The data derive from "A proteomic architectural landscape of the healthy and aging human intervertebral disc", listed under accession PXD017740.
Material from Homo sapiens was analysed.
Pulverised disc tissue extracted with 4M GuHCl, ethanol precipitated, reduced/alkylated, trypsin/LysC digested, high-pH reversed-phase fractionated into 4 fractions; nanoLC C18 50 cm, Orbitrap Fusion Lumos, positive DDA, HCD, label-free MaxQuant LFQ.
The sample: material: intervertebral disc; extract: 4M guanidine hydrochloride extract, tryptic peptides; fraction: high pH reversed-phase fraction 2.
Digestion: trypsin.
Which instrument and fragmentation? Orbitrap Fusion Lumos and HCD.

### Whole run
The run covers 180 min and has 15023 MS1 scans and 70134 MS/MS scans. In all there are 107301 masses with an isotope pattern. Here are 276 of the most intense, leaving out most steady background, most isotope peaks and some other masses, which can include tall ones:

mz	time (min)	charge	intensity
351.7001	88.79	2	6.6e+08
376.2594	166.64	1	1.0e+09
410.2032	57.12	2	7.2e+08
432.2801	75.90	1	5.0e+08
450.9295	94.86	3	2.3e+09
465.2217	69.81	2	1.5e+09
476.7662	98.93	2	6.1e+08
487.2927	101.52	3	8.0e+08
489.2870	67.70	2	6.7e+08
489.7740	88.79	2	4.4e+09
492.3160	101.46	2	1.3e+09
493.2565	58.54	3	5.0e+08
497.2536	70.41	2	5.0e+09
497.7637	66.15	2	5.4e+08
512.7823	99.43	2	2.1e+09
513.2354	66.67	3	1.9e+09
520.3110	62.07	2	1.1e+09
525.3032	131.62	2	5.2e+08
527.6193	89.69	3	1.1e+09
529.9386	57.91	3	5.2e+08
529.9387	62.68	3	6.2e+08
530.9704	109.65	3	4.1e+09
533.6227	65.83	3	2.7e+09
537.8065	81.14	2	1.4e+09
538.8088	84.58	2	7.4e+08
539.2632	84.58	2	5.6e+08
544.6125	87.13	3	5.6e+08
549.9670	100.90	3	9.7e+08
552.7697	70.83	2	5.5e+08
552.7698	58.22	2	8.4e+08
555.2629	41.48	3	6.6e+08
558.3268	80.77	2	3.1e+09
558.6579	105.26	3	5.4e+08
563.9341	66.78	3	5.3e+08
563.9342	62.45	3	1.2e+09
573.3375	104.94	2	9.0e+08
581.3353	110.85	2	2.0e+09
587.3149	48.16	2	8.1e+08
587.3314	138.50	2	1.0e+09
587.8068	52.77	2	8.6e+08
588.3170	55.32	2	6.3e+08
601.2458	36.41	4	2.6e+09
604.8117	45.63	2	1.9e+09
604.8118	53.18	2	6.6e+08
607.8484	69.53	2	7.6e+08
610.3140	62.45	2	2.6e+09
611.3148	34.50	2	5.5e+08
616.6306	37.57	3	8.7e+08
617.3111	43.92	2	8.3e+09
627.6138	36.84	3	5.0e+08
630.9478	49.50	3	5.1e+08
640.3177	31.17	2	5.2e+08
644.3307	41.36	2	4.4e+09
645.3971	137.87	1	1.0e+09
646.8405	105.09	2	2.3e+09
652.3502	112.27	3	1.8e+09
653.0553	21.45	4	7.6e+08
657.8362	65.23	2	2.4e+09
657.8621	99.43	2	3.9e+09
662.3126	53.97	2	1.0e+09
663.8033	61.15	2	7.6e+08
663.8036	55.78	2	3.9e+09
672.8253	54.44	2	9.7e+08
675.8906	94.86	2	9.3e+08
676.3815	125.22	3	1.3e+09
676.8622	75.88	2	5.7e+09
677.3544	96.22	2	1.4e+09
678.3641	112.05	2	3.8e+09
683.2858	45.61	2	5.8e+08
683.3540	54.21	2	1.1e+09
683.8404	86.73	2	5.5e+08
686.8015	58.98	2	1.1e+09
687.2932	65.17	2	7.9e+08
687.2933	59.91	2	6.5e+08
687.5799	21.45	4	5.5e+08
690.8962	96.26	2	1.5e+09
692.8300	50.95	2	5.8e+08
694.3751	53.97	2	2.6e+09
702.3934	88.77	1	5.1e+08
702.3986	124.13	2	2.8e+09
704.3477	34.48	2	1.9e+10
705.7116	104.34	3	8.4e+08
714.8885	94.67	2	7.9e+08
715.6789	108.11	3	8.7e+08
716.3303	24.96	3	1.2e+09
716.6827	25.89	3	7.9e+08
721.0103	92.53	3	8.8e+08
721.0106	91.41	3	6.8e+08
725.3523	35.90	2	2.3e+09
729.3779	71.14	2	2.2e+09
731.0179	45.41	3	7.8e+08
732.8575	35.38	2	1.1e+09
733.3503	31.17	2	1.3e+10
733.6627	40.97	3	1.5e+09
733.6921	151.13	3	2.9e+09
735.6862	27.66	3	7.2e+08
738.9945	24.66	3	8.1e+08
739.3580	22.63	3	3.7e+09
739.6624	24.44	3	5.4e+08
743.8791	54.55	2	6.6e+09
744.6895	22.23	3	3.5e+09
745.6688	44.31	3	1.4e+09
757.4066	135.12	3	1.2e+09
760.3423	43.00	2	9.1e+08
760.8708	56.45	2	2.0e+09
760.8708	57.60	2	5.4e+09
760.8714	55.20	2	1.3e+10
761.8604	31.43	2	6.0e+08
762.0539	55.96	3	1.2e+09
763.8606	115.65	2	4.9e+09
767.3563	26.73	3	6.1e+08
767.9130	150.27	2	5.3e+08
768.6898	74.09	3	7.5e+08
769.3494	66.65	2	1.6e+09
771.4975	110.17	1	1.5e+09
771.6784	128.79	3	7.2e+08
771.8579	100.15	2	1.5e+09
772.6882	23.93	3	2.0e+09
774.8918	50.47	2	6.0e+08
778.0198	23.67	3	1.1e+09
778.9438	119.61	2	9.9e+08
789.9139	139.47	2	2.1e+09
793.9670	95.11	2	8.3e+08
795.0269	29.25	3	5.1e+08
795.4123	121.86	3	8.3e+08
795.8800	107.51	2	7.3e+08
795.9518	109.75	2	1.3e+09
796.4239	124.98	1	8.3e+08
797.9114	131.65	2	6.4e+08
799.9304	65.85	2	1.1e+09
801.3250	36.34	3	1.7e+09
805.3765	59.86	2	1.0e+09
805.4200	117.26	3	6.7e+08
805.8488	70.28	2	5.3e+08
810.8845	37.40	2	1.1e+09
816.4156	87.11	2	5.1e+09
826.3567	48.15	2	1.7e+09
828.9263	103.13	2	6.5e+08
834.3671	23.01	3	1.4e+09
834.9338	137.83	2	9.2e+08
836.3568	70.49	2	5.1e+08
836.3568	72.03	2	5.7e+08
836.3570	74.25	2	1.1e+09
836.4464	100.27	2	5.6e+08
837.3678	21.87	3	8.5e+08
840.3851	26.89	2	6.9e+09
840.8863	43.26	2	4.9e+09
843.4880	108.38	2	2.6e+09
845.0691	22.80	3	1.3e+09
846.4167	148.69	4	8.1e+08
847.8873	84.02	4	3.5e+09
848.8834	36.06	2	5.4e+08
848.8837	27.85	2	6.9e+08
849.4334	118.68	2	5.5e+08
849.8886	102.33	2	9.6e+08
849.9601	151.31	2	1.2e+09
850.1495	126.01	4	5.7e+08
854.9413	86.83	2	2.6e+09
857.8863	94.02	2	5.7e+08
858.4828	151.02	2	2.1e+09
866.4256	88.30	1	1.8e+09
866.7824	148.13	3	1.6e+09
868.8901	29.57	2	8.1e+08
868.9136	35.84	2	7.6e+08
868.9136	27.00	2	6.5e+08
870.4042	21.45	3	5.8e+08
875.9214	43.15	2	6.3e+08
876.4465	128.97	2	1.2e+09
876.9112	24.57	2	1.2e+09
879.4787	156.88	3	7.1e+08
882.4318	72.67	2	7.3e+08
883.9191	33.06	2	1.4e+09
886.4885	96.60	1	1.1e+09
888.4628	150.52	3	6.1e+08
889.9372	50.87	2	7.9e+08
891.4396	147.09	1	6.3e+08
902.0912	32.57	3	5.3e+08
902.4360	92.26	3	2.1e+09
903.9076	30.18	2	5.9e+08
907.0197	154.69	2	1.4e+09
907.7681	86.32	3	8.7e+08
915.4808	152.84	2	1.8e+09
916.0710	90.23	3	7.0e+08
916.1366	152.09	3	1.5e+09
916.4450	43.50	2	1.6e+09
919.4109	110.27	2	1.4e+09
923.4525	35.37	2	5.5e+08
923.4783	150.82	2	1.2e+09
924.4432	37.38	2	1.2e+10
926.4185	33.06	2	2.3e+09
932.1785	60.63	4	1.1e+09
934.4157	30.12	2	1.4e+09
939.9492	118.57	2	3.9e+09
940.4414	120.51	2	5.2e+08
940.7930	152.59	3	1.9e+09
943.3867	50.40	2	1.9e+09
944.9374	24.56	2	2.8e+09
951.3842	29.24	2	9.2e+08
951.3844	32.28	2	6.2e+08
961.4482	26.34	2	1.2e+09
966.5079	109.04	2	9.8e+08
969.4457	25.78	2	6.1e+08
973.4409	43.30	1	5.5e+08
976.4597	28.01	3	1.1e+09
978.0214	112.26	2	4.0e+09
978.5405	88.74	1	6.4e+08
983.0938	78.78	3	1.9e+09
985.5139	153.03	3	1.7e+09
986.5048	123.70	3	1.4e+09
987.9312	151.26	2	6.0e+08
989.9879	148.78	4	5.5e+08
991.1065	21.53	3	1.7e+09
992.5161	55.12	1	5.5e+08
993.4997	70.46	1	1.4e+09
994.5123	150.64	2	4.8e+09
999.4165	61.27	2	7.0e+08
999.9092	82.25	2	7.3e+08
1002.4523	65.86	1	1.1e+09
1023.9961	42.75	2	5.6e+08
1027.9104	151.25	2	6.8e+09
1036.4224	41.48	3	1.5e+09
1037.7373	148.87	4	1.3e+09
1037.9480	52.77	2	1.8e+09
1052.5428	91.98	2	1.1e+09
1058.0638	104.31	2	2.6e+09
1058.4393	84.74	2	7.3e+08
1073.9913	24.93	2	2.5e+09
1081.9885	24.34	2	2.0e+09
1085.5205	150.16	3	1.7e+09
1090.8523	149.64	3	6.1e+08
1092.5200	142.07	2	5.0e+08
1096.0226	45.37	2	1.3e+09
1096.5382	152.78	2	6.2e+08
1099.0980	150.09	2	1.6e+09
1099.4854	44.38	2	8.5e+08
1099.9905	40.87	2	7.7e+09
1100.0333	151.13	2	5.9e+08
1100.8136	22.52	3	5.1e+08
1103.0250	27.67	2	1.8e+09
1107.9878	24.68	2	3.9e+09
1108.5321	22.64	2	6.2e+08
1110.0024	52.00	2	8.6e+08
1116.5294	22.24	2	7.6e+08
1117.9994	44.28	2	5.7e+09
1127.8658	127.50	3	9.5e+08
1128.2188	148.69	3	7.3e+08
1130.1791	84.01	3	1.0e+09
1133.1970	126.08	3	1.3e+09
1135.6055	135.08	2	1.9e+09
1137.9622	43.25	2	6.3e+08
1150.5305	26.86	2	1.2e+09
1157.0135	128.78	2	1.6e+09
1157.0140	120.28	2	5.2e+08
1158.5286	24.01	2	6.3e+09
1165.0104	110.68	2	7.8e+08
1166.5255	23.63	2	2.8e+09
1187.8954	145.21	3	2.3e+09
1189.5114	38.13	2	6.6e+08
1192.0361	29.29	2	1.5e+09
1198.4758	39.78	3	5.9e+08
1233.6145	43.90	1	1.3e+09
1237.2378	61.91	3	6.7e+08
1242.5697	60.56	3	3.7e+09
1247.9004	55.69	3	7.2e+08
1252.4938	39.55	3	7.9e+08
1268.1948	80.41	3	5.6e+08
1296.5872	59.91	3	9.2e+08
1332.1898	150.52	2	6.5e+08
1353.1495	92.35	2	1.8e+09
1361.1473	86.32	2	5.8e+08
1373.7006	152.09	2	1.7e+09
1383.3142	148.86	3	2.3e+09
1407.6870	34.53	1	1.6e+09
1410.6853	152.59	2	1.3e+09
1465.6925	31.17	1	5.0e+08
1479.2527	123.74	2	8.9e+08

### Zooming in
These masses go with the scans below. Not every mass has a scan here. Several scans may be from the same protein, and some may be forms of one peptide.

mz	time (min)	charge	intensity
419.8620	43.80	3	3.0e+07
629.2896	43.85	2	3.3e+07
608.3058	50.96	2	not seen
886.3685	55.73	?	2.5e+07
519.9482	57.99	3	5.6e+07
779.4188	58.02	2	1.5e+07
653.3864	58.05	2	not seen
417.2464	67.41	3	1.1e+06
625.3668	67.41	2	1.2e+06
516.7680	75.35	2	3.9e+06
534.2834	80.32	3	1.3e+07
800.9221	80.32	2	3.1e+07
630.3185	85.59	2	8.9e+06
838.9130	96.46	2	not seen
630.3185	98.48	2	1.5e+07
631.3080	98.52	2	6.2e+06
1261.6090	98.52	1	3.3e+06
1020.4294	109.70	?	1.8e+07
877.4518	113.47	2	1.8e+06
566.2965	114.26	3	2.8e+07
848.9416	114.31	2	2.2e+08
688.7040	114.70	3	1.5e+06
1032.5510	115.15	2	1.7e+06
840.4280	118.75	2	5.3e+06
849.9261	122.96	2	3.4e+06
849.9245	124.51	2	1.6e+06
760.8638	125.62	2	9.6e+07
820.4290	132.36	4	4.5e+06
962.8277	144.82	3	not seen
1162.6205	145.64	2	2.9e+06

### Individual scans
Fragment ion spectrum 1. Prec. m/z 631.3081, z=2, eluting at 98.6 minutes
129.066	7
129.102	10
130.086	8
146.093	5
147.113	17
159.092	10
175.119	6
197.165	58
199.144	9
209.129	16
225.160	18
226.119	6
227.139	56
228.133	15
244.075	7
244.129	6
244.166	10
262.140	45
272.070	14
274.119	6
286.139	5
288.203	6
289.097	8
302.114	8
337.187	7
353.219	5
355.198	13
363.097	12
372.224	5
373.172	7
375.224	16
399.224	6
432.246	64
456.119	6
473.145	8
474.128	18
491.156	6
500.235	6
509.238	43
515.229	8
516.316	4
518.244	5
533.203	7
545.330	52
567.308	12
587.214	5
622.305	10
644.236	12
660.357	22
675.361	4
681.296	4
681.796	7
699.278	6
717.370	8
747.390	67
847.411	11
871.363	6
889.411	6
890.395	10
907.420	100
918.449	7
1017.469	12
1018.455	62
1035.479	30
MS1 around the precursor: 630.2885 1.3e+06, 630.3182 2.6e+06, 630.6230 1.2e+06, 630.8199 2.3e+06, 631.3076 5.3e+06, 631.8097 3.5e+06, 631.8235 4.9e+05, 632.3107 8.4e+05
Possible identities:
1. [+27.9949]-VVQC[+57.0215]SDLGLDK - 85%
Source protein: Decorin (DCN, P07585)
Fragment matches:
| m/z | ion |
|---|---|
| 147.113 | y1 |
| 262.140 | y2 |
| 375.224 | y3 |
| 432.246 | y4 |
| 545.330 | y5 |
| 660.357 | y6 |
| 747.390 | y7 |
| 907.420 | y8 |
| 1035.479 | y9 |
| 518.244 | y9++ |
| 227.139 | b2 |
| 355.198 | b3 |
| 515.229 | b4 |
| 129.102 | y1-H2O |
| 130.086 | y1-NH3 |
| 244.129 | y2-H2O |
| 889.411 | y8-H2O |
| 890.395 | y8-NH3 |
| 1017.469 | y9-H2O |
| 1018.455 | y9-NH3 |
| 509.238 | y9-H2O++ |
| 209.129 | b2-H2O |
| 337.187 | b3-H2O |
| 699.278 | b6-H2O |
| 199.144 | a2 |
| 622.305 | prec-H2O++ |
| 228.133 | internal VQ |
| 286.139 | internal DLG |
| 289.097 | internal QC[+57.0215] |
| 363.097 | internal C[+57.0215]SD |
| 373.172 | internal SDLG |
| 399.224 | internal DLGL |
| 491.156 | internal QC[+57.0215]SD |

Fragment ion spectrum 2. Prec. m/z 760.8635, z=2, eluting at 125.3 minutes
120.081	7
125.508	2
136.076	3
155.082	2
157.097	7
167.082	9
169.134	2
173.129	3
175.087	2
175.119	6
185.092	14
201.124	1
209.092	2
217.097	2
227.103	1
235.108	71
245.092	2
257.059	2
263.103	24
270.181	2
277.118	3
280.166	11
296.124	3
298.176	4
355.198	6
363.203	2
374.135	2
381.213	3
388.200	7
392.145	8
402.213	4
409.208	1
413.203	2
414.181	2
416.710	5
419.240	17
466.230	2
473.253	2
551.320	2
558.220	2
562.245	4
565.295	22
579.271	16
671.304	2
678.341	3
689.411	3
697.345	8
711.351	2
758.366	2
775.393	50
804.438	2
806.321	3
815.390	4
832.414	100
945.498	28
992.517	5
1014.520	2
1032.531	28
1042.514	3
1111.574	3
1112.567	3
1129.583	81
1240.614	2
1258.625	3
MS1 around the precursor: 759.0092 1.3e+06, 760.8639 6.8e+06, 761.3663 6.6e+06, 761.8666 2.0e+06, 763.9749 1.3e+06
Possible identities:
1. DFEPSLGPVC[+57.0215]PFR - 99%
Source protein: Decorin (DCN, P07585)
Fragment matches:
| m/z | ion |
|---|---|
| 175.119 | y1 |
| 419.240 | y3 |
| 579.271 | y4 |
| 678.341 | y5 |
| 775.393 | y6 |
| 388.200 | y6++ |
| 832.414 | y7 |
| 416.710 | y7++ |
| 945.498 | y8 |
| 473.253 | y8++ |
| 1032.531 | y9 |
| 1129.583 | y10 |
| 565.295 | y10++ |
| 1258.625 | y11 |
| 263.103 | b2 |
| 392.145 | b3 |
| 402.213 | y3-NH3 |
| 562.245 | y4-NH3 |
| 758.366 | y6-NH3 |
| 815.390 | y7-NH3 |
| 1014.520 | y9-H2O |
| 1111.574 | y10-H2O |
| 1240.614 | y11-H2O |
| 245.092 | b2-H2O |
| 374.135 | b3-H2O |
| 558.220 | b5-H2O |
| 671.304 | b6-H2O |
| 235.108 | a2 |
| 155.082 | internal GP |
| 157.097 | internal PS-CO |
| 167.082 | internal PS-H2O |
| 173.129 | internal SL-CO |
| 185.092 | internal PS |
| 201.124 | internal SL |
| 209.092 | internal EP-H2O |
| 227.103 | internal EP |
| 277.118 | internal FE |
| 280.166 | internal PSL-H2O |
| 298.176 | internal PSL |
| 355.198 | internal PSLG |
| 414.181 | internal GPVC[+57.0215] |
| 551.320 | internal PSLGPV |
| 120.081 | immonium F |

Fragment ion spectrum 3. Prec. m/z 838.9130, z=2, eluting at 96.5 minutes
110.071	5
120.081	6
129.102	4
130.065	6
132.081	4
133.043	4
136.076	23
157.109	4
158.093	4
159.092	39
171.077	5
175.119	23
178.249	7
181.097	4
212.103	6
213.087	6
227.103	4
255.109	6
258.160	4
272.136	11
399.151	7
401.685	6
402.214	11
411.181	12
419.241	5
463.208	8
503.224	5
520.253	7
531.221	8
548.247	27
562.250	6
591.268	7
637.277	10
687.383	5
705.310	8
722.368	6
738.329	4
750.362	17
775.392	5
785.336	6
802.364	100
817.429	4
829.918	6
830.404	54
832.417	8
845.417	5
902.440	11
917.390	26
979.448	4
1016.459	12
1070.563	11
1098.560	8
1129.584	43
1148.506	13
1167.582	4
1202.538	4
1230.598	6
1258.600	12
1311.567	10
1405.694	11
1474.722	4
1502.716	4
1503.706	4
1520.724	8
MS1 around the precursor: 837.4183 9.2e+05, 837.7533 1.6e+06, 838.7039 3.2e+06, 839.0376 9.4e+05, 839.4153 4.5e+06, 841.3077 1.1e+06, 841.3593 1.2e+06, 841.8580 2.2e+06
Compared with scan 2, the neutral mass is about 156.10 Da heavier. The peaks in common include that scan's y1, y3, y6, y7 and y10. Shifted by that mass: that scan's b3 to 548.247 (b4 here).
Possible identities:
1. RDFEPSLGPVC[+57.0215]PFR - 99%
Source protein: Decorin (DCN, P07585)
Fragment matches:
| m/z | ion |
|---|---|
| 175.119 | y1 |
| 419.241 | y3 |
| 775.392 | y6 |
| 832.417 | y7 |
| 1129.584 | y10 |
| 1405.694 | y12 |
| 1520.724 | y13 |
| 272.136 | b2 |
| 548.247 | b4 |
| 845.417 | b7 |
| 902.440 | b8 |
| 1098.560 | b10 |
| 1258.600 | b11 |
| 1502.716 | b13 |
| 157.109 | y1-H2O |
| 158.093 | y1-NH3 |
| 402.214 | y3-NH3 |
| 562.250 | y4-NH3 |
| 1503.706 | y13-NH3 |
| 255.109 | b2-NH3 |
| 531.221 | b4-NH3 |
| 520.253 | a4 |
| 1070.563 | a10 |
| 1230.598 | a11 |
| 1474.722 | a13 |
| 829.918 | prec-H2O++ |
| 830.404 | prec-NH3++ |
| 120.081 | immonium F |
| 133.043 | immonium C(cam) |

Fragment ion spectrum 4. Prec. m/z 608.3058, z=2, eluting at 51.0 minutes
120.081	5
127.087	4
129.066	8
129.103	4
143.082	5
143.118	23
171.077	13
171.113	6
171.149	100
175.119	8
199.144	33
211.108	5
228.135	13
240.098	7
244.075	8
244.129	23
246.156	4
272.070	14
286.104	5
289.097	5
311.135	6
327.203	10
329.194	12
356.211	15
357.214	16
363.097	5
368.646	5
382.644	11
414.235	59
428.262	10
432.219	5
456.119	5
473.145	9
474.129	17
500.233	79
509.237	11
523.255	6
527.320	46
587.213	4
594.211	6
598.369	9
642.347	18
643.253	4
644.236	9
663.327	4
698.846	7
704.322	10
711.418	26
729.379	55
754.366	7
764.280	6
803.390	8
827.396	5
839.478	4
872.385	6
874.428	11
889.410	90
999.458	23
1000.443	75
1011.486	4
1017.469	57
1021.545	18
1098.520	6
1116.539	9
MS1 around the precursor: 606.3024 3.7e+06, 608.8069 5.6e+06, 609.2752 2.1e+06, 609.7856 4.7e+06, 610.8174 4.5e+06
Possible identities:
1. VVQC[+57.0215]SDLGLD[-18.0106]K - 90%
Source protein: Decorin (DCN, P07585)
Fragment matches:
| m/z | ion |
|---|---|
| 244.129 | y2 |
| 357.214 | y3 |
| 414.235 | y4 |
| 527.320 | y5 |
| 642.347 | y6 |
| 729.379 | y7 |
| 889.410 | y8 |
| 1017.469 | y9 |
| 509.237 | y9++ |
| 1116.539 | y10 |
| 199.144 | b2 |
| 327.203 | b3 |
| 129.103 | y1-H2O |
| 872.385 | y8-NH3 |
| 999.458 | y9-H2O |
| 1000.443 | y9-NH3 |
| 500.233 | y9-H2O++ |
| 1098.520 | y10-H2O |
| 171.149 | a2 |
| 143.118 | internal LG-CO |
| 171.113 | internal LG |
| 211.108 | internal LD[-18.0106] |
| 228.135 | internal VQ |
| 289.097 | internal QC[+57.0215] |
| 363.097 | internal C[+57.0215]SD |

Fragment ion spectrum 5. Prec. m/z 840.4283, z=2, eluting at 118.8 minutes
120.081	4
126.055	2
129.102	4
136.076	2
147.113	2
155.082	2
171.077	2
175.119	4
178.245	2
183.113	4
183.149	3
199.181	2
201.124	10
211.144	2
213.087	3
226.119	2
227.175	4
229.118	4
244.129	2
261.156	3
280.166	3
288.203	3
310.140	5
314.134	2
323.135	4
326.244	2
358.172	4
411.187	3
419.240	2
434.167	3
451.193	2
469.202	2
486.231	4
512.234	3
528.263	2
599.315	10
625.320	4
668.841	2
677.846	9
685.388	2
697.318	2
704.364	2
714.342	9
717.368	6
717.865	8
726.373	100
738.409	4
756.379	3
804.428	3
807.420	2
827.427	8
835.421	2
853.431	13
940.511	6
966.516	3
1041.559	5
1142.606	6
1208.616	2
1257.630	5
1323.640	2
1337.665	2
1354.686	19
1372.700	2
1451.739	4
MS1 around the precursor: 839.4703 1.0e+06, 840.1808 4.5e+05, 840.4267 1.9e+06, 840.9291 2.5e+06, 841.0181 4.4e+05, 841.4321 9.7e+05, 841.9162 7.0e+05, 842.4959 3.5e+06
Possible identities:
1. DLPPDTTLLDLQN[-17.0265]NK - 45%
2. DLPPDTTLLDLQNN[-17.0265]K - 25%
Localization is not certain.
Source protein: Decorin (DCN, P07585), if the peptide is right
Fragment matches under the best match:
| m/z | ion |
|---|---|
| 147.113 | y1 |
| 261.156 | y2 |
| 358.172 | y3 |
| 486.231 | y4 |
| 599.315 | y5 |
| 714.342 | y6 |
| 827.427 | y7 |
| 940.511 | y8 |
| 1041.559 | y9 |
| 1142.606 | y10 |
| 1257.630 | y11 |
| 1354.686 | y12 |
| 677.846 | y12++ |
| 1451.739 | y13 |
| 726.373 | y13++ |
| 229.118 | b2 |
| 853.431 | b8 |
| 966.516 | b9 |
| 129.102 | y1-H2O |
| 244.129 | y2-NH3 |
| 469.202 | y4-NH3 |
| 697.318 | y6-NH3 |
| 1337.665 | y12-NH3 |
| 668.841 | y12-H2O++ |
| 717.368 | y13-H2O++ |
| 717.865 | y13-NH3++ |
| 835.421 | b8-H2O |
| 201.124 | a2 |
| 183.149 | internal LP-CO |
| 199.181 | internal LL-CO |
| 211.144 | internal LP |
| 213.087 | internal PD |
| 227.175 | internal LL |
| 310.140 | internal PPD |
| 314.134 | internal PDT |
| 411.187 | internal PPDT |
| 512.234 | internal PPDTT |
| 528.263 | internal PDTTL |
| 625.320 | internal PPDTTL |

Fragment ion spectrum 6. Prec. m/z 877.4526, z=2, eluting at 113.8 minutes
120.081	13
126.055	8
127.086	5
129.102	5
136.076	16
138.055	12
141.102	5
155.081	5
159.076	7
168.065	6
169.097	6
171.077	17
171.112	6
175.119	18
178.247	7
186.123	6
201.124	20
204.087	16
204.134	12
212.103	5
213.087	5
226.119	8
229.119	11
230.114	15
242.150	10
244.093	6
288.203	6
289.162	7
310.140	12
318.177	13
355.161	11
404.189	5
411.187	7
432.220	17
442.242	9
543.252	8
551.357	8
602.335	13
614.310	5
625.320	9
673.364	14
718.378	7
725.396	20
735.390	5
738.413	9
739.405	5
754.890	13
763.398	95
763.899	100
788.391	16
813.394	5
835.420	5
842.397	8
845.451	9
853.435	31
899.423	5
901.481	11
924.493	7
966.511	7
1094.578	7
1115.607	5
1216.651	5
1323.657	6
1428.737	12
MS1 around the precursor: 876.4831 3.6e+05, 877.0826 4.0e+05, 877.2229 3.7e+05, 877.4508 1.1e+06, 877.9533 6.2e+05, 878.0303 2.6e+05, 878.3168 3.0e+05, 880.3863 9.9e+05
Possible identities: not identified

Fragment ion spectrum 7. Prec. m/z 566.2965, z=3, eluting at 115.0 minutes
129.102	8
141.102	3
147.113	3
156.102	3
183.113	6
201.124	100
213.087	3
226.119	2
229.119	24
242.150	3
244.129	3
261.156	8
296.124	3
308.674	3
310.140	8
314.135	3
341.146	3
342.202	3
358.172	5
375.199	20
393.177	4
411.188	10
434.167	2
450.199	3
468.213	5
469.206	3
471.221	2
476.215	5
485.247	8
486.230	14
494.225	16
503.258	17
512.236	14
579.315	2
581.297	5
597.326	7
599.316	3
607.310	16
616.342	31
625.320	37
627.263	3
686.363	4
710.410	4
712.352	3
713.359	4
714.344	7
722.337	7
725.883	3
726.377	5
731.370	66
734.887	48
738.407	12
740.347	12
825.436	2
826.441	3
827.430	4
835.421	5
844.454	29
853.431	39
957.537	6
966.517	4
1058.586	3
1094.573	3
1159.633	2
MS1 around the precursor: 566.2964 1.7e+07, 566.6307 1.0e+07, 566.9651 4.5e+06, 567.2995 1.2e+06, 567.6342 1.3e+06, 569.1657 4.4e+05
Possible identities:
1. DLPPDTTLLDLQNNK - 99%
Source protein: Decorin (DCN, P07585)
Fragment matches:
| m/z | ion |
|---|---|
| 147.113 | y1 |
| 261.156 | y2 |
| 375.199 | y3 |
| 503.258 | y4 |
| 616.342 | y5 |
| 308.674 | y5++ |
| 731.370 | y6 |
| 844.454 | y7 |
| 957.537 | y8 |
| 1058.586 | y9 |
| 1159.633 | y10 |
| 686.363 | y12++ |
| 734.887 | y13++ |
| 229.119 | b2 |
| 740.347 | b7 |
| 853.431 | b8 |
| 966.517 | b9 |
| 129.102 | y1-H2O |
| 244.129 | y2-NH3 |
| 358.172 | y3-NH3 |
| 485.247 | y4-H2O |
| 486.230 | y4-NH3 |
| 599.316 | y5-NH3 |
| 713.359 | y6-H2O |
| 714.344 | y6-NH3 |
| 826.441 | y7-H2O |
| 827.430 | y7-NH3 |
| 725.883 | y13-H2O++ |
| 726.377 | y13-NH3++ |
| 722.337 | b7-H2O |
| 835.421 | b8-H2O |
| 201.124 | a2 |
| 712.352 | a7 |
| 825.436 | a8 |
| 213.087 | internal PD |
| 242.150 | internal LQ |
| 296.124 | internal PDT-H2O |
| 310.140 | internal PPD |
| 314.135 | internal PDT |
| 342.202 | internal LLD |
| 411.188 | internal PPDT |
| 471.221 | internal DLQN |
| 512.236 | internal PPDTT |
| 625.320 | internal PPDTTL |

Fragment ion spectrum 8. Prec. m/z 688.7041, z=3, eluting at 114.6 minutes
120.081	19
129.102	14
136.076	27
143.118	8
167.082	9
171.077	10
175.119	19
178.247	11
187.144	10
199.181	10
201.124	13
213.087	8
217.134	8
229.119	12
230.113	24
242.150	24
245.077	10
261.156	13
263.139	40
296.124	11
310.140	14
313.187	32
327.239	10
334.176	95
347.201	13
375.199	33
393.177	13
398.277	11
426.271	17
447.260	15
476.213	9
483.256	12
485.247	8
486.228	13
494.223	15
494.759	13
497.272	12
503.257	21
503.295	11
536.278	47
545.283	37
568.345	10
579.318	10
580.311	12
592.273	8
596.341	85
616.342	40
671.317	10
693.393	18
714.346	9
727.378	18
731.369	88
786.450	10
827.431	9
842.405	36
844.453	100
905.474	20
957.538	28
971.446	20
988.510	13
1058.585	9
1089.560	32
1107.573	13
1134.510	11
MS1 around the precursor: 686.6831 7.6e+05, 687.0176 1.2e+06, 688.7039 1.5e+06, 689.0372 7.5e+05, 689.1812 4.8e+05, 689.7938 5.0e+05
Compared with scan 7, the neutral mass is about 367.22 Da heavier. The peaks in common include scan 7's y2, y3, y4, y5, y6, y7, y8 and y9. Shifted by that mass: scan 7's b2 to 596.341 (b5 here), b7 to 1107.573 (b10 here).
Possible identities:
1. [+43.0058]-VPKDLPPDTTLLDLQNNK - 70%
Source protein: Decorin (DCN, P07585), if the peptide is right
Fragment matches:
| m/z | ion |
|---|---|
| 261.156 | y2 |
| 375.199 | y3 |
| 503.257 | y4 |
| 616.342 | y5 |
| 731.369 | y6 |
| 844.453 | y7 |
| 957.538 | y8 |
| 1058.585 | y9 |
| 483.256 | b4 |
| 596.341 | b5 |
| 693.393 | b6 |
| 347.201 | b6++ |
| 905.474 | b8 |
| 1107.573 | b10 |
| 129.102 | y1-H2O |
| 485.247 | y4-H2O |
| 486.228 | y4-NH3 |
| 714.346 | y6-NH3 |
| 827.431 | y7-NH3 |
| 579.318 | b5-NH3 |
| 988.510 | b9-H2O |
| 494.759 | b9-H2O++ |
| 1089.560 | b10-H2O |
| 545.283 | b10-H2O++ |
| 568.345 | a5 |
| 201.124 | internal DL-CO |
| 213.087 | internal PD |
| 229.119 | internal DL |
| 242.150 | internal LQ |
| 310.140 | internal PPD |

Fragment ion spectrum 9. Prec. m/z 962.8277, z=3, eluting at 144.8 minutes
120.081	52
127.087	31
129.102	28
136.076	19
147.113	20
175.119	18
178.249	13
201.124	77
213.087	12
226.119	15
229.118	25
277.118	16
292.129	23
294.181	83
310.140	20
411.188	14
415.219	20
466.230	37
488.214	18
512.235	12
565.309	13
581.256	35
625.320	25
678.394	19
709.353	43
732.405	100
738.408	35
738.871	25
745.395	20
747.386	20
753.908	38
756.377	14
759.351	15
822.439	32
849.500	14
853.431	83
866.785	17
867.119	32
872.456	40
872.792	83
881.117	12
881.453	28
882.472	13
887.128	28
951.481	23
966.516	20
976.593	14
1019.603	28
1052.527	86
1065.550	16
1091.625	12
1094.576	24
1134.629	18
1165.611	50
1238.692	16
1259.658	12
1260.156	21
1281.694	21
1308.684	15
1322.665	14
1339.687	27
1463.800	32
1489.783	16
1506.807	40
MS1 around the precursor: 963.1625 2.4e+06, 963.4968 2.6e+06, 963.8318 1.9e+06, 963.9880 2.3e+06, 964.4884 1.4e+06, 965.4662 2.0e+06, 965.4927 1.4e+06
Against scan 7, the neutral mass is about 1189.59 Da heavier. Recurring here: that scan's b2, b8, b9 and y1.
Possible identities:
1. DLPPDTTLLDLQNNK[+43.0058]ITEIKDGDFK - 75%
Source protein: Decorin (DCN, P07585), if the peptide is right
Fragment matches:
| m/z | ion |
|---|---|
| 147.113 | y1 |
| 294.181 | y2 |
| 466.230 | y4 |
| 581.256 | y5 |
| 709.353 | y6 |
| 822.439 | y7 |
| 951.481 | y8 |
| 1052.527 | y9 |
| 1165.611 | y10 |
| 229.118 | b2 |
| 853.431 | b8 |
| 966.516 | b9 |
| 129.102 | y1-H2O |
| 1065.550 | y18-NH3++ |
| 201.124 | a2 |
| 310.140 | internal PPD |
| 411.188 | internal PPDT |
| 512.235 | internal PPDTT |
| 625.320 | internal PPDTTL |
| 120.081 | immonium F |

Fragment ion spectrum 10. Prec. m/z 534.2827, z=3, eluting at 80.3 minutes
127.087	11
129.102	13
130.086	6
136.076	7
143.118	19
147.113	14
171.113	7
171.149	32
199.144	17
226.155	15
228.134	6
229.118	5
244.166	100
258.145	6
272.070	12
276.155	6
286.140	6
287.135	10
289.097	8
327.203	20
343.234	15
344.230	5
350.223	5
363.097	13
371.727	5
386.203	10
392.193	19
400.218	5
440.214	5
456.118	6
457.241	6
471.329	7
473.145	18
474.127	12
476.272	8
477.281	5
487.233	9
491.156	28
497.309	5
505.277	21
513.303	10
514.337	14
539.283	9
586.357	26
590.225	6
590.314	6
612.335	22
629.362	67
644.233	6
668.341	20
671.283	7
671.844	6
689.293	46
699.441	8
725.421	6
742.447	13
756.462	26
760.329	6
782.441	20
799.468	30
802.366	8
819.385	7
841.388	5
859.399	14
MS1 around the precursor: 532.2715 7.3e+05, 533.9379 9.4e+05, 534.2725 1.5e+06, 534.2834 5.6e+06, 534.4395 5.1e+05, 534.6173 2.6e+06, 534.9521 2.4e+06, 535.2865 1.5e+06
Compared with scan 4, this peptide measures about 385.23 Da heavier. Shared peaks include scan 4's b2 and b3. Moved by the same mass: scan 4's y2 to 629.362 (y5 here), y3 to 742.447 (y6 here), y4 to 799.468 (y7 here).
Possible identities:
1. VVQC[+57.0215]SDLGLDK[+43.0058]VPK - 90%
Source protein: Decorin (DCN, P07585)
Fragment matches:
| m/z | ion |
|---|---|
| 147.113 | y1 |
| 244.166 | y2 |
| 343.234 | y3 |
| 514.337 | y4 |
| 629.362 | y5 |
| 742.447 | y6 |
| 371.727 | y6++ |
| 799.468 | y7 |
| 199.144 | b2 |
| 327.203 | b3 |
| 487.233 | b4 |
| 689.293 | b6 |
| 859.399 | b8 |
| 129.102 | y1-H2O |
| 130.086 | y1-NH3 |
| 226.155 | y2-H2O |
| 497.309 | y4-NH3 |
| 612.335 | y5-NH3 |
| 725.421 | y6-NH3 |
| 782.441 | y7-NH3 |
| 671.283 | b6-H2O |
| 841.388 | b8-H2O |
| 171.149 | a2 |
| 143.118 | internal LG-CO |
| 171.113 | internal LG |
| 228.134 | internal VQ |
| 229.118 | internal DL |
| 286.140 | internal DLG |
| 287.135 | internal DK[+43.0058] |
| 289.097 | internal QC[+57.0215] |
| 363.097 | internal C[+57.0215]SD |
| 386.203 | internal DK[+43.0058]V |
| 400.218 | internal LDK[+43.0058] |
| 457.241 | internal GLDK[+43.0058] |
| 491.156 | internal QC[+57.0215]SD |

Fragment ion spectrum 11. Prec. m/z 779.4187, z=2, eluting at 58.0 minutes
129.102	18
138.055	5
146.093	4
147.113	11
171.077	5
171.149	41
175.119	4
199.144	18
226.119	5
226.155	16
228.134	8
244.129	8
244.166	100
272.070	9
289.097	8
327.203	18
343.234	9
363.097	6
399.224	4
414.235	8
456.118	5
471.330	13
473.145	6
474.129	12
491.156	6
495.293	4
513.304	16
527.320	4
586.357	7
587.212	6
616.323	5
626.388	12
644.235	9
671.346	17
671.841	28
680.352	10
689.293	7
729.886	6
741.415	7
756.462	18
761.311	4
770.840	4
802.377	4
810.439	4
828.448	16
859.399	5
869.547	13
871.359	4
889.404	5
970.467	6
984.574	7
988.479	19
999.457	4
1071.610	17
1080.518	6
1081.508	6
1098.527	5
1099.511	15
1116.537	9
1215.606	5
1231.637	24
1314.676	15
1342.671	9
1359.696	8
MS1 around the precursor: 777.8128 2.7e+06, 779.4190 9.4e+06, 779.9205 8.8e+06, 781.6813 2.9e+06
Against scan 10, this peptide measures about 43.00 Da lighter. Recurring here: that scan's b2, b3, b6, b8, y1, y2 and y3. Shifted by that mass: that scan's y4 to 471.330, y5 to 586.357, y7 to 756.462.
Possible identities:
1. VVQC[+57.0215]SDLGLDKVPK - 99%
Source protein: Decorin (DCN, P07585)
Fragment matches:
| m/z | ion |
|---|---|
| 147.113 | y1 |
| 244.166 | y2 |
| 343.234 | y3 |
| 471.330 | y4 |
| 586.357 | y5 |
| 756.462 | y7 |
| 869.547 | y8 |
| 984.574 | y9 |
| 1071.610 | y10 |
| 1231.637 | y11 |
| 616.323 | y11++ |
| 1359.696 | y12 |
| 680.352 | y12++ |
| 729.886 | y13++ |
| 199.144 | b2 |
| 327.203 | b3 |
| 689.293 | b6 |
| 802.377 | b7 |
| 859.399 | b8 |
| 1215.606 | b11 |
| 1314.676 | b12 |
| 129.102 | y1-H2O |
| 226.155 | y2-H2O |
| 1342.671 | y12-NH3 |
| 671.346 | y12-H2O++ |
| 671.841 | y12-NH3++ |
| 171.149 | a2 |
| 228.134 | internal VQ |
| 244.129 | internal DK |
| 289.097 | internal QC[+57.0215] |
| 363.097 | internal C[+57.0215]SD |
| 399.224 | internal DLGL |
| 414.235 | internal GLDK |
| 491.156 | internal QC[+57.0215]SD |

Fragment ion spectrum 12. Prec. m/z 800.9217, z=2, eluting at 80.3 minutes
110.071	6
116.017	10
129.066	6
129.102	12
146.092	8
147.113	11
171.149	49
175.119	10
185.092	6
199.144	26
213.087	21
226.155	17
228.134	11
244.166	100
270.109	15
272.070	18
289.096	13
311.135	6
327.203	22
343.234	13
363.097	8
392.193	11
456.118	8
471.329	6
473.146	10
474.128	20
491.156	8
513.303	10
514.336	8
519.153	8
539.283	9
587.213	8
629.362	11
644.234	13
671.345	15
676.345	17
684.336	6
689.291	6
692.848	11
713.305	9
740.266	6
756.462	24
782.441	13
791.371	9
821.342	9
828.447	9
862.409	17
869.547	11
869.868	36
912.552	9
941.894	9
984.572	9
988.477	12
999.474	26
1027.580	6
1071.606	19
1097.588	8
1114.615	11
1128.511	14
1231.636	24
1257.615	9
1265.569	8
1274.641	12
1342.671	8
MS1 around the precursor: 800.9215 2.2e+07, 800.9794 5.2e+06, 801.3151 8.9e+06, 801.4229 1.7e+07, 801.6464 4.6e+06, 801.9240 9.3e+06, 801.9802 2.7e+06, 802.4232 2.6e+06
The same neutral mass as scan 10, in a different charge state and at about the same time. The peaks in common include scan 10's b2, b3, b6, y1, y2, y3, y4 and y5.
Possible identities:
1. VVQC[+57.0215]SDLGLDK[+43.0058]VPK - 85%
Source protein: Decorin (DCN, P07585)
Fragment matches:
| m/z | ion |
|---|---|
| 147.113 | y1 |
| 244.166 | y2 |
| 343.234 | y3 |
| 514.336 | y4 |
| 629.362 | y5 |
| 912.552 | y8 |
| 1027.580 | y9 |
| 1114.615 | y10 |
| 1274.641 | y11 |
| 199.144 | b2 |
| 327.203 | b3 |
| 689.291 | b6 |
| 129.102 | y1-H2O |
| 226.155 | y2-H2O |
| 782.441 | y7-NH3 |
| 1097.588 | y10-NH3 |
| 1257.615 | y11-NH3 |
| 692.848 | y12-H2O++ |
| 171.149 | a2 |
| 363.097 | internal C[+57.0215]SD |
| 491.156 | internal QC[+57.0215]SD |

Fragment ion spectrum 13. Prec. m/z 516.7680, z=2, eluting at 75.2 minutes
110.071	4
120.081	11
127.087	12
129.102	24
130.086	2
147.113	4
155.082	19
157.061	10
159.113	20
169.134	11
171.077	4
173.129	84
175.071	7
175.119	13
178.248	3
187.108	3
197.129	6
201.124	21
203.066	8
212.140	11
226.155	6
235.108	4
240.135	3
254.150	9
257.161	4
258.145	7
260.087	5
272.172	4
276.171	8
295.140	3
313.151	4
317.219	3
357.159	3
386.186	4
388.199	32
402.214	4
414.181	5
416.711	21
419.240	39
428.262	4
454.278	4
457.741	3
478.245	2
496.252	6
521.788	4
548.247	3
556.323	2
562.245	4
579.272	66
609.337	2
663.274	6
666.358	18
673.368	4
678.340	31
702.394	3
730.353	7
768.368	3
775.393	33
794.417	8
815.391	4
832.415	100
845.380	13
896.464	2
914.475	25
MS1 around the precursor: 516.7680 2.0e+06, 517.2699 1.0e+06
Relative to scan 2, the neutral mass is about 488.19 Da lighter. Shared peaks include scan 2's y1, y3, y4, y5, y6, y6++, y7 and y7++.
Possible identities:
1. SLGPVC[+57.0215]PFR - 99%
Source protein: Decorin (DCN, P07585)
Fragment matches:
| m/z | ion |
|---|---|
| 175.119 | y1 |
| 419.240 | y3 |
| 579.272 | y4 |
| 678.340 | y5 |
| 775.393 | y6 |
| 388.199 | y6++ |
| 832.415 | y7 |
| 416.711 | y7++ |
| 201.124 | b2 |
| 258.145 | b3 |
| 402.214 | y3-NH3 |
| 562.245 | y4-NH3 |
| 815.391 | y7-NH3 |
| 240.135 | b3-H2O |
| 173.129 | a2 |
| 127.087 | internal GP-CO |
| 155.082 | internal GP |
| 169.134 | internal PV-CO |
| 197.129 | internal PV |
| 254.150 | internal GPV |
| 357.159 | internal PVC[+57.0215] |
| 414.181 | internal GPVC[+57.0215] |
| 120.081 | immonium F |

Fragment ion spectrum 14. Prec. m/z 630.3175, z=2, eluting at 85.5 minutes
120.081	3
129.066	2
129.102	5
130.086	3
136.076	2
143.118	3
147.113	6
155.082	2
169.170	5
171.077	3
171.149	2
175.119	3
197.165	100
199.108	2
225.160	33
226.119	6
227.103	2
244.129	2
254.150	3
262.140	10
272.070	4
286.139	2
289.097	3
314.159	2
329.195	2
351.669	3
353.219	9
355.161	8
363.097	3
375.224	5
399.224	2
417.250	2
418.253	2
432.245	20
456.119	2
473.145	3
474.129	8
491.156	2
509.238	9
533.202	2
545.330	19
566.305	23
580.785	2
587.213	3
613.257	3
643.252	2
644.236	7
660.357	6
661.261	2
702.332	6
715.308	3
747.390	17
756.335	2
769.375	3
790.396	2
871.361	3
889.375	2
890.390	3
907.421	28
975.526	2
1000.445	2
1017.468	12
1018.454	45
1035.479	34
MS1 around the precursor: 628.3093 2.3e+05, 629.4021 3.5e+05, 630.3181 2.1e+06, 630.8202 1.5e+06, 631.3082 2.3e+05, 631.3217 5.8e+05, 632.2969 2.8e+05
Relative to scan 1, this peptide measures about 1.98 Da lighter. Shared peaks include scan 1's y2, y3, y4, y5, y6, y7, y8 and y9. Shifted by that mass: scan 1's b2 to 225.160, b3 to 353.219.
Possible identities:
1. [+26.0157]-VVQC[+57.0215]SDLGLDK - 65%
Source protein: Decorin (DCN, P07585), if the peptide is right
Fragment matches:
| m/z | ion |
|---|---|
| 147.113 | y1 |
| 262.140 | y2 |
| 375.224 | y3 |
| 432.245 | y4 |
| 545.330 | y5 |
| 660.357 | y6 |
| 747.390 | y7 |
| 907.421 | y8 |
| 1035.479 | y9 |
| 225.160 | b2 |
| 353.219 | b3 |
| 715.308 | b6 |
| 129.102 | y1-H2O |
| 130.086 | y1-NH3 |
| 244.129 | y2-H2O |
| 890.390 | y8-NH3 |
| 1017.468 | y9-H2O |
| 1018.454 | y9-NH3 |
| 509.238 | y9-H2O++ |
| 197.165 | a2 |
| 286.139 | internal DLG |
| 289.097 | internal QC[+57.0215] |
| 363.097 | internal C[+57.0215]SD |
| 399.224 | internal DLGL |
| 491.156 | internal QC[+57.0215]SD |

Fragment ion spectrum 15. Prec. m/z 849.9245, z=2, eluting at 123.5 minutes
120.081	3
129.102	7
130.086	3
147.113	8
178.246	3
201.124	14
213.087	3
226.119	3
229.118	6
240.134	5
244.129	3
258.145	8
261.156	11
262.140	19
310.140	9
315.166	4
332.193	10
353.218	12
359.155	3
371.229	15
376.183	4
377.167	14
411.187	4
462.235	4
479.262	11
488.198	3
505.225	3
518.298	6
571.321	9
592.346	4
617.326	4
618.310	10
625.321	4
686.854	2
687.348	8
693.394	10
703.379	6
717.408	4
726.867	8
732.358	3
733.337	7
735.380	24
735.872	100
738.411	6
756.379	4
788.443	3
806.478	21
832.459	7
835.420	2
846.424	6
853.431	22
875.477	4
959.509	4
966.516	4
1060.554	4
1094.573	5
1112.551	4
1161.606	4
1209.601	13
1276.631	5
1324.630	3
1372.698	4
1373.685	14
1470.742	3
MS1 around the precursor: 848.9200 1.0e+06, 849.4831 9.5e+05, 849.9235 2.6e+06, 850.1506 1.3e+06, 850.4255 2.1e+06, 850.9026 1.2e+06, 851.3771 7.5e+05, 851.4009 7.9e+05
Relative to scan 7, this peptide measures about 1.97 Da heavier. Recurring here: scan 7's b2, b8, b9 and y1. Shifted by that mass: that scan's y3 to 377.167, y4 to 505.225, y5 to 618.310, y6 to 733.337, y7 to 846.424.
Possible identities:
1. DLPPDTTLLDLQN[+0.9840]N[+0.9840]K - 85%
2. DLPPDTTLLDLQ[+0.9840]N[+0.9840]NK - 5%
Localization is not certain.
Source protein: Decorin (DCN, P07585)
Fragment matches under the best match:
| m/z | ion |
|---|---|
| 147.113 | y1 |
| 262.140 | y2 |
| 377.167 | y3 |
| 505.225 | y4 |
| 618.310 | y5 |
| 733.337 | y6 |
| 846.424 | y7 |
| 959.509 | y8 |
| 1060.554 | y9 |
| 1161.606 | y10 |
| 1276.631 | y11 |
| 1373.685 | y12 |
| 687.348 | y12++ |
| 1470.742 | y13 |
| 735.872 | y13++ |
| 229.118 | b2 |
| 853.431 | b8 |
| 966.516 | b9 |
| 129.102 | y1-H2O |
| 130.086 | y1-NH3 |
| 244.129 | y2-H2O |
| 359.155 | y3-H2O |
| 488.198 | y4-NH3 |
| 726.867 | y13-H2O++ |
| 835.420 | b8-H2O |
| 201.124 | a2 |
| 213.087 | internal PD |
| 310.140 | internal PPD |
| 411.187 | internal PPDT |
| 625.321 | internal PPDTTL |

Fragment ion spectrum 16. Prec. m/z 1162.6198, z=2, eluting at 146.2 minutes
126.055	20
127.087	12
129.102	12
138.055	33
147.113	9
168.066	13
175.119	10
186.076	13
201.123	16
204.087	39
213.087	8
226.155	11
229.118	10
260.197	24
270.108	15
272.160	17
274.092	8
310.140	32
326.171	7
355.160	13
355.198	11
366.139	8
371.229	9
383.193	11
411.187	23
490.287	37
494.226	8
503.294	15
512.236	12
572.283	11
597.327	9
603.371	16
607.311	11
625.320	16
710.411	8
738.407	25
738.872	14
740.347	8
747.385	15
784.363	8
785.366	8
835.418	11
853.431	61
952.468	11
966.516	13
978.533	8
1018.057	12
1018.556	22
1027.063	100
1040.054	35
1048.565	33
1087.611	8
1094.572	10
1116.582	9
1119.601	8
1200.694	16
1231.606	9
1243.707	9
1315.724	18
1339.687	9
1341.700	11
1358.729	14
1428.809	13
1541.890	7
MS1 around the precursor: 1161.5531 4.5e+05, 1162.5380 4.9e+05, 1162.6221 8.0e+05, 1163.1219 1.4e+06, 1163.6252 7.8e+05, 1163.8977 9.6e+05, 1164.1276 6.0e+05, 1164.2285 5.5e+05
Possible identities: unassigned

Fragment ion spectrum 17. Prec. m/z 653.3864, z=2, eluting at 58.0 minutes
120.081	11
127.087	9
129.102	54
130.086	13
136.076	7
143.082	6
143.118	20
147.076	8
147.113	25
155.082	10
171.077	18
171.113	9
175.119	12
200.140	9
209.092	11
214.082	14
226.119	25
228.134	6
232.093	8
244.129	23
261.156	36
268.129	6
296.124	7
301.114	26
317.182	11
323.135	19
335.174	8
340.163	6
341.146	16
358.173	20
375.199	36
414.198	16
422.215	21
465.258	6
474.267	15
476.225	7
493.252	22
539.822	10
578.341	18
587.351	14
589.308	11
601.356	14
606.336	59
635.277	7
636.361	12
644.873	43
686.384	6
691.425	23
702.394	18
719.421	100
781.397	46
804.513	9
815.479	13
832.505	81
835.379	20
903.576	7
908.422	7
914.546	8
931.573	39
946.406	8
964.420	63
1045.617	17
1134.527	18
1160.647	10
Possible identities:
1. NLH[+57.0215]ALILVNNK - 90%
Source protein: Decorin (DCN, P07585)
Fragment matches:
| m/z | ion |
|---|---|
| 147.113 | y1 |
| 261.156 | y2 |
| 375.199 | y3 |
| 474.267 | y4 |
| 587.351 | y5 |
| 539.822 | y9++ |
| 228.134 | b2 |
| 422.215 | b3 |
| 493.252 | b4 |
| 606.336 | b5 |
| 719.421 | b6 |
| 832.505 | b7 |
| 931.573 | b8 |
| 1045.617 | b9 |
| 129.102 | y1-H2O |
| 130.086 | y1-NH3 |
| 244.129 | y2-NH3 |
| 358.173 | y3-NH3 |
| 476.225 | b4-NH3 |
| 589.308 | b5-NH3 |
| 702.394 | b6-NH3 |
| 815.479 | b7-NH3 |
| 914.546 | b8-NH3 |
| 200.140 | a2 |
| 465.258 | a4 |
| 578.341 | a5 |
| 691.425 | a6 |
| 804.513 | a7 |
| 903.576 | a8 |
| 644.873 | prec-NH3++ |

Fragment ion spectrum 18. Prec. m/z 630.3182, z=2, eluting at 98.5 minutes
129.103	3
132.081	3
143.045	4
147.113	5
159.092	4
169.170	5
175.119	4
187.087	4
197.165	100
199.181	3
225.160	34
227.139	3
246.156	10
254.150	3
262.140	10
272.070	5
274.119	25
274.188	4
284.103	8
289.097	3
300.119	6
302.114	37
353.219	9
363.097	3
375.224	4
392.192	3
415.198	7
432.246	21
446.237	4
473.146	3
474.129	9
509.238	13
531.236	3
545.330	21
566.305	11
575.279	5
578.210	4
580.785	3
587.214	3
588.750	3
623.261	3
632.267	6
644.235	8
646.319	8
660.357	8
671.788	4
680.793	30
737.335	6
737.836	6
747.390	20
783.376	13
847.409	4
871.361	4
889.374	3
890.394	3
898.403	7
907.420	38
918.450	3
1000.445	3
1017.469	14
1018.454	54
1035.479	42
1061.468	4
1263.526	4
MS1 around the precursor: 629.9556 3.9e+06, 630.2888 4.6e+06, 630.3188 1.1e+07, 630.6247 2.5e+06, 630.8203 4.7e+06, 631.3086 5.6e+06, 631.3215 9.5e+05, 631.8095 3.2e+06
Against scan 1, this peptide measures about 1.98 Da lighter. The peaks in common include scan 1's y2, y3, y4, y5, y6, y7, y8 and y9. Moved by the same mass: scan 1's b2 to 225.160, b3 to 353.219.
Possible identities:
1. [+26.0157]-VVQC[+57.0215]SDLGLDK - 65%
Source protein: Decorin (DCN, P07585), if the peptide is right
Fragment matches:
| m/z | ion |
|---|---|
| 147.113 | y1 |
| 262.140 | y2 |
| 375.224 | y3 |
| 432.246 | y4 |
| 545.330 | y5 |
| 660.357 | y6 |
| 747.390 | y7 |
| 907.420 | y8 |
| 1035.479 | y9 |
| 225.160 | b2 |
| 353.219 | b3 |
| 129.103 | y1-H2O |
| 890.394 | y8-NH3 |
| 1017.469 | y9-H2O |
| 1018.454 | y9-NH3 |
| 509.238 | y9-H2O++ |
| 197.165 | a2 |
| 289.097 | internal QC[+57.0215] |
| 363.097 | internal C[+57.0215]SD |

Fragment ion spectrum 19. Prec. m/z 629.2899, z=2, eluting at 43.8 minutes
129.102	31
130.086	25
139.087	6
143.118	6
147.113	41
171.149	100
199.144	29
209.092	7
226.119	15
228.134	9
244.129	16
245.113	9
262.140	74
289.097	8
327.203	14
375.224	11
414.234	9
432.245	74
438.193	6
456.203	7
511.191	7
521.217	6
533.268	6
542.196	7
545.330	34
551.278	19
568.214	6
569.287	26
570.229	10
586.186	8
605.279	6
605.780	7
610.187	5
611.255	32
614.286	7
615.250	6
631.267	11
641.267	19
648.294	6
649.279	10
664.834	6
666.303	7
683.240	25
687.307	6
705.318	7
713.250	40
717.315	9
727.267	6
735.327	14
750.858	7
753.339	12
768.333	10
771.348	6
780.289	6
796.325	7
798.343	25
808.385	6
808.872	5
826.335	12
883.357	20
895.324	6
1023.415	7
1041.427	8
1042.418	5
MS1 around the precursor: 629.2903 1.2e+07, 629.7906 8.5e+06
Compared with scan 1, this peptide measures about 4.04 Da lighter. Shared peaks include that scan's y1, y2, y3, y4 and y5.
Possible identities:
1. VVQC[+57.0215]SDLGLDK, carrying an aluminium ion in place of three protons (+23.958 Da) at an undetermined site - 90%
Source protein: Decorin (DCN, P07585)
Fragment matches:
| m/z | ion |
|---|---|
| 147.113 | y1 |
| 262.140 | y2 |
| 375.224 | y3 |
| 432.245 | y4 |
| 545.330 | y5 |
| 771.348 | y7 |
| 199.144 | b2 |
| 327.203 | b3 |
| 713.250 | b6 |
| 826.335 | b7 |
| 883.357 | b8 |
| 129.102 | y1-H2O |
| 130.086 | y1-NH3 |
| 244.129 | y2-H2O |
| 245.113 | y2-NH3 |
| 414.234 | y4-H2O |
| 666.303 | y6-H2O |
| 753.339 | y7-H2O |
| 1041.427 | y9-H2O |
| 1042.418 | y9-NH3 |
| 521.217 | y9-H2O++ |
| 171.149 | a2 |
| 798.343 | a7 |
| 228.134 | internal VQ |
| 289.097 | internal QC[+57.0215] |

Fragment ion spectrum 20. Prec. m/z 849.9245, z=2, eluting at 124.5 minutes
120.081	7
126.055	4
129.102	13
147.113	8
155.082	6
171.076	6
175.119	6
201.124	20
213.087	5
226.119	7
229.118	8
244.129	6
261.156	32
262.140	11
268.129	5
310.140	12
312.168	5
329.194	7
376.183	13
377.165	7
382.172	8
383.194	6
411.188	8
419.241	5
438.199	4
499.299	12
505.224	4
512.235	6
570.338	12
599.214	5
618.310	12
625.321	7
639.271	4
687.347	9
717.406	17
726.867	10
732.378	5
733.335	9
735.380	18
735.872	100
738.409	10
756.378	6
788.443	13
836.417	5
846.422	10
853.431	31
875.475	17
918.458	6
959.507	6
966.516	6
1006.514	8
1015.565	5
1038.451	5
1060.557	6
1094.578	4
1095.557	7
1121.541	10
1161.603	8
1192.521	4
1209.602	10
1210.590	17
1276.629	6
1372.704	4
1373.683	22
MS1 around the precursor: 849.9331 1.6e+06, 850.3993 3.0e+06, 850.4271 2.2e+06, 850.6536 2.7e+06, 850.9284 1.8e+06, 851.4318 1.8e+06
Same precursor as scan 15. A modification may sit on another residue here, which would move the fragments between the two sites. Recurring here: scan 15's y7, y8, y9, y10, y11, y12, y12++ and y13++.
Possible identities:
1. DLPPDTTLLDLQ[+0.9840]N[+0.9840]NK - 75%
2. DLPPDTTLLDLQN[+0.9840]N[+0.9840]K - 15%
3. DLPPDTTLLDLQ[+0.9840]NN[+0.9840]K - 10%
Localization is not certain.
Source protein: Decorin (DCN, P07585)
Fragment matches under the best match:
| m/z | ion |
|---|---|
| 147.113 | y1 |
| 261.156 | y2 |
| 376.183 | y3 |
| 505.224 | y4 |
| 618.310 | y5 |
| 733.335 | y6 |
| 846.422 | y7 |
| 959.507 | y8 |
| 1060.557 | y9 |
| 1161.603 | y10 |
| 1276.629 | y11 |
| 1373.683 | y12 |
| 687.347 | y12++ |
| 735.872 | y13++ |
| 229.118 | b2 |
| 853.431 | b8 |
| 966.516 | b9 |
| 129.102 | y1-H2O |
| 244.129 | y2-NH3 |
| 726.867 | y13-H2O++ |
| 201.124 | a2 |
| 213.087 | internal PD |
| 310.140 | internal PPD |
| 411.188 | internal PPDT |
| 512.235 | internal PPDTT |
| 625.321 | internal PPDTTL |

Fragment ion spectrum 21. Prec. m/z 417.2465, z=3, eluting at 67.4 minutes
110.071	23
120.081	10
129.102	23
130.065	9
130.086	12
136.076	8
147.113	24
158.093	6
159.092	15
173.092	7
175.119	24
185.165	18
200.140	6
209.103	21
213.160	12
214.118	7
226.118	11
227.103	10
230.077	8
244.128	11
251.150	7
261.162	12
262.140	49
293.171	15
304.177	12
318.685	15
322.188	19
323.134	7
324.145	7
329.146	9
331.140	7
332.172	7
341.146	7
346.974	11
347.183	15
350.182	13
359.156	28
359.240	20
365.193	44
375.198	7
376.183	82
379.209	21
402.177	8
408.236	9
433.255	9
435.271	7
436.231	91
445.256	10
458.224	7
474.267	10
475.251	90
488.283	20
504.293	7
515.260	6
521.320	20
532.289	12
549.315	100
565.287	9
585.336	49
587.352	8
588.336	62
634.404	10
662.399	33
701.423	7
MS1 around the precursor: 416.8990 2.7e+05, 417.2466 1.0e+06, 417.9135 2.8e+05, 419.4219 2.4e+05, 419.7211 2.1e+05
Possible identities:
1. NLHALILVNN[+0.9840]K - 95%
Source protein: Decorin (DCN, P07585)
Fragment matches:
| m/z | ion |
|---|---|
| 147.113 | y1 |
| 262.140 | y2 |
| 376.183 | y3 |
| 475.251 | y4 |
| 588.336 | y5 |
| 701.423 | y6 |
| 365.193 | b3 |
| 436.231 | b4 |
| 549.315 | b5 |
| 662.399 | b6 |
| 129.102 | y1-H2O |
| 130.086 | y1-NH3 |
| 244.128 | y2-H2O |
| 359.156 | y3-NH3 |
| 458.224 | y4-NH3 |
| 347.183 | b3-H2O |
| 532.289 | b5-NH3 |
| 200.140 | a2 |
| 408.236 | a4 |
| 521.320 | a5 |
| 634.404 | a6 |
| 185.165 | internal LV-CO |
| 209.103 | internal HA |
| 213.160 | internal LV |
| 214.118 | internal VN |
| 230.077 | internal NN[+0.9840] |
| 251.150 | internal LH |
| 322.188 | internal LHA |
| 329.146 | internal VNN[+0.9840] |
| 435.271 | internal LHAL |
| 110.071 | immonium H |

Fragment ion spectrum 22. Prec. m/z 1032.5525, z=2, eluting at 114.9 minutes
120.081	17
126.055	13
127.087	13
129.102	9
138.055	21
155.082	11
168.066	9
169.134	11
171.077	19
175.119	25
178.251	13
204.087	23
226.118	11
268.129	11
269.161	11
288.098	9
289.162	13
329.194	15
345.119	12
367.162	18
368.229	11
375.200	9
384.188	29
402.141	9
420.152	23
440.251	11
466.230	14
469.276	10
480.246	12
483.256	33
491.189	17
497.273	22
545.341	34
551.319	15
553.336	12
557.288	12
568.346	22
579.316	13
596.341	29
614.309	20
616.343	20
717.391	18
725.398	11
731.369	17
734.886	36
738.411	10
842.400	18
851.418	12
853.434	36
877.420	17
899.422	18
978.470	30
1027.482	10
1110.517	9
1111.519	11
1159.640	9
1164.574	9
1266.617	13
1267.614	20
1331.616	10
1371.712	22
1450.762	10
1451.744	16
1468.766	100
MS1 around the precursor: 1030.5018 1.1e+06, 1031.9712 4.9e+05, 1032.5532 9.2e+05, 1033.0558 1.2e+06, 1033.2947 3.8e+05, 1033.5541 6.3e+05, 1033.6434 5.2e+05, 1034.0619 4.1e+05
Possible identities:
1. VPK[+43.0058]DLPPDTTLLDLQNNK - 35%
2. [+43.0058]-VPKDLPPDTTLLDLQNNK - 5%
Localization is not certain.
Source protein: Decorin (DCN, P07585), if the peptide is right
Fragment matches under the best match:
| m/z | ion |
|---|---|
| 375.200 | y3 |
| 616.343 | y5 |
| 731.369 | y6 |
| 1159.640 | y10 |
| 1371.712 | y12 |
| 1468.766 | y13 |
| 734.886 | y13++ |
| 368.229 | b3 |
| 483.256 | b4 |
| 596.341 | b5 |
| 129.102 | y1-H2O |
| 1450.762 | y13-H2O |
| 1451.744 | y13-NH3 |
| 466.230 | b4-NH3 |
| 579.316 | b5-NH3 |
| 169.134 | a2 |
| 568.346 | a5 |
| 384.188 | internal PK[+43.0058]D |
| 497.273 | internal PK[+43.0058]DL |

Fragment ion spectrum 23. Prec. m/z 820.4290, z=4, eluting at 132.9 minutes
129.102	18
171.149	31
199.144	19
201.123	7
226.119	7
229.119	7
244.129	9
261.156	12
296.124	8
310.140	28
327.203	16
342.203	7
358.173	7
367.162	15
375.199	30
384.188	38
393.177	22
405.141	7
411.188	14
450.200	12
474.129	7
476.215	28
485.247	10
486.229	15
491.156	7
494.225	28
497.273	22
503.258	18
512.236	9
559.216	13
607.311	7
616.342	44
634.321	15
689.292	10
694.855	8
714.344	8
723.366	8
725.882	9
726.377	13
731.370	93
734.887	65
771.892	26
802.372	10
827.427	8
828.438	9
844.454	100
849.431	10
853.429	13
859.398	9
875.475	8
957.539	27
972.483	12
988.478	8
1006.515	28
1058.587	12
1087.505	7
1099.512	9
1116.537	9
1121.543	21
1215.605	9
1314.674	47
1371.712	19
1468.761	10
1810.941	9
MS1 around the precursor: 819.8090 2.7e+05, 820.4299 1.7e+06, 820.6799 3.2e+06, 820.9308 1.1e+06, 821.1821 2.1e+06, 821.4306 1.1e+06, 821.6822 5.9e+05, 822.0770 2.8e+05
Possible identities: no peptide assigned

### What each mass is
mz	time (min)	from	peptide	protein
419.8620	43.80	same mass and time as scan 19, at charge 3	VVQC[+57.0215]SDLGLDK and an aluminium ion in place of three protons (+23.958 Da), position not fixed by the fragments	DCN
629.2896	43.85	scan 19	VVQC[+57.0215]SDLGLDK, carrying an aluminium ion in place of three protons (+23.958 Da) at an undetermined site	DCN
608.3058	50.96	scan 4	VVQC[+57.0215]SDLGLD[-18.0106]K	DCN
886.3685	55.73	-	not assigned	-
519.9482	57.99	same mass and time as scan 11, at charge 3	VVQC[+57.0215]SDLGLDKVPK	DCN
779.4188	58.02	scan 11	VVQC[+57.0215]SDLGLDKVPK	DCN
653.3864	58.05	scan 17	NLH[+57.0215]ALILVNNK	DCN
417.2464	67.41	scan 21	NLHALILVNN[+0.9840]K	DCN
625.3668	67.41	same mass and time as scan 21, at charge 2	NLHALILVNN[+0.9840]K	DCN
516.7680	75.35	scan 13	SLGPVC[+57.0215]PFR	DCN
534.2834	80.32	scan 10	VVQC[+57.0215]SDLGLDK[+43.0058]VPK	DCN
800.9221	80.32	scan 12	VVQC[+57.0215]SDLGLDK[+43.0058]VPK	DCN
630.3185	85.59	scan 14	[+26.0157]-VVQC[+57.0215]SDLGLDK (uncertain)	DCN, if the peptide is right
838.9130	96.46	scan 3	RDFEPSLGPVC[+57.0215]PFR	DCN
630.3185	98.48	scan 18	[+26.0157]-VVQC[+57.0215]SDLGLDK (uncertain)	DCN, if the peptide is right
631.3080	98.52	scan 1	[+27.9949]-VVQC[+57.0215]SDLGLDK	DCN
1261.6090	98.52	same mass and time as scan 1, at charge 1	[+27.9949]-VVQC[+57.0215]SDLGLDK	DCN
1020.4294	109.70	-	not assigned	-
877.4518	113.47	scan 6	not assigned	-
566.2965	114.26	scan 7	DLPPDTTLLDLQNNK	DCN
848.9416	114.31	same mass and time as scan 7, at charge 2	DLPPDTTLLDLQNNK	DCN
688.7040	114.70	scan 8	[+43.0058]-VPKDLPPDTTLLDLQNNK (uncertain)	DCN, if the peptide is right
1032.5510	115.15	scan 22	VPK[+43.0058]DLPPDTTLLDLQNNK (only a guess)	DCN, if the peptide is right
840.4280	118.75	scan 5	DLPPDTTLLDLQN[-17.0265]NK (only a guess)	DCN, if the peptide is right
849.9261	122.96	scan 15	DLPPDTTLLDLQN[+0.9840]N[+0.9840]K (site uncertain)	DCN
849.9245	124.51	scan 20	DLPPDTTLLDLQ[+0.9840]N[+0.9840]NK (site uncertain)	DCN
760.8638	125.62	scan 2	DFEPSLGPVC[+57.0215]PFR	DCN
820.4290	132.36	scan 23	not assigned	-
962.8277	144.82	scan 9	DLPPDTTLLDLQNNK[+43.0058]ITEIKDGDFK (uncertain)	DCN, if the peptide is right
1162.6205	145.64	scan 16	not assigned	-

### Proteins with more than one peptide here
- Scans 1, 2, 3, 4, 7, 10, 11, 12, 13, 15, 17, 19, 20 and 21: 7 peptides of Decorin (DCN, P07585). These scans cover residues 44-57, 64-92 and 106-116 of its 359 residues. Scans 5, 8, 9, 14, 18 and 22 may belong here too.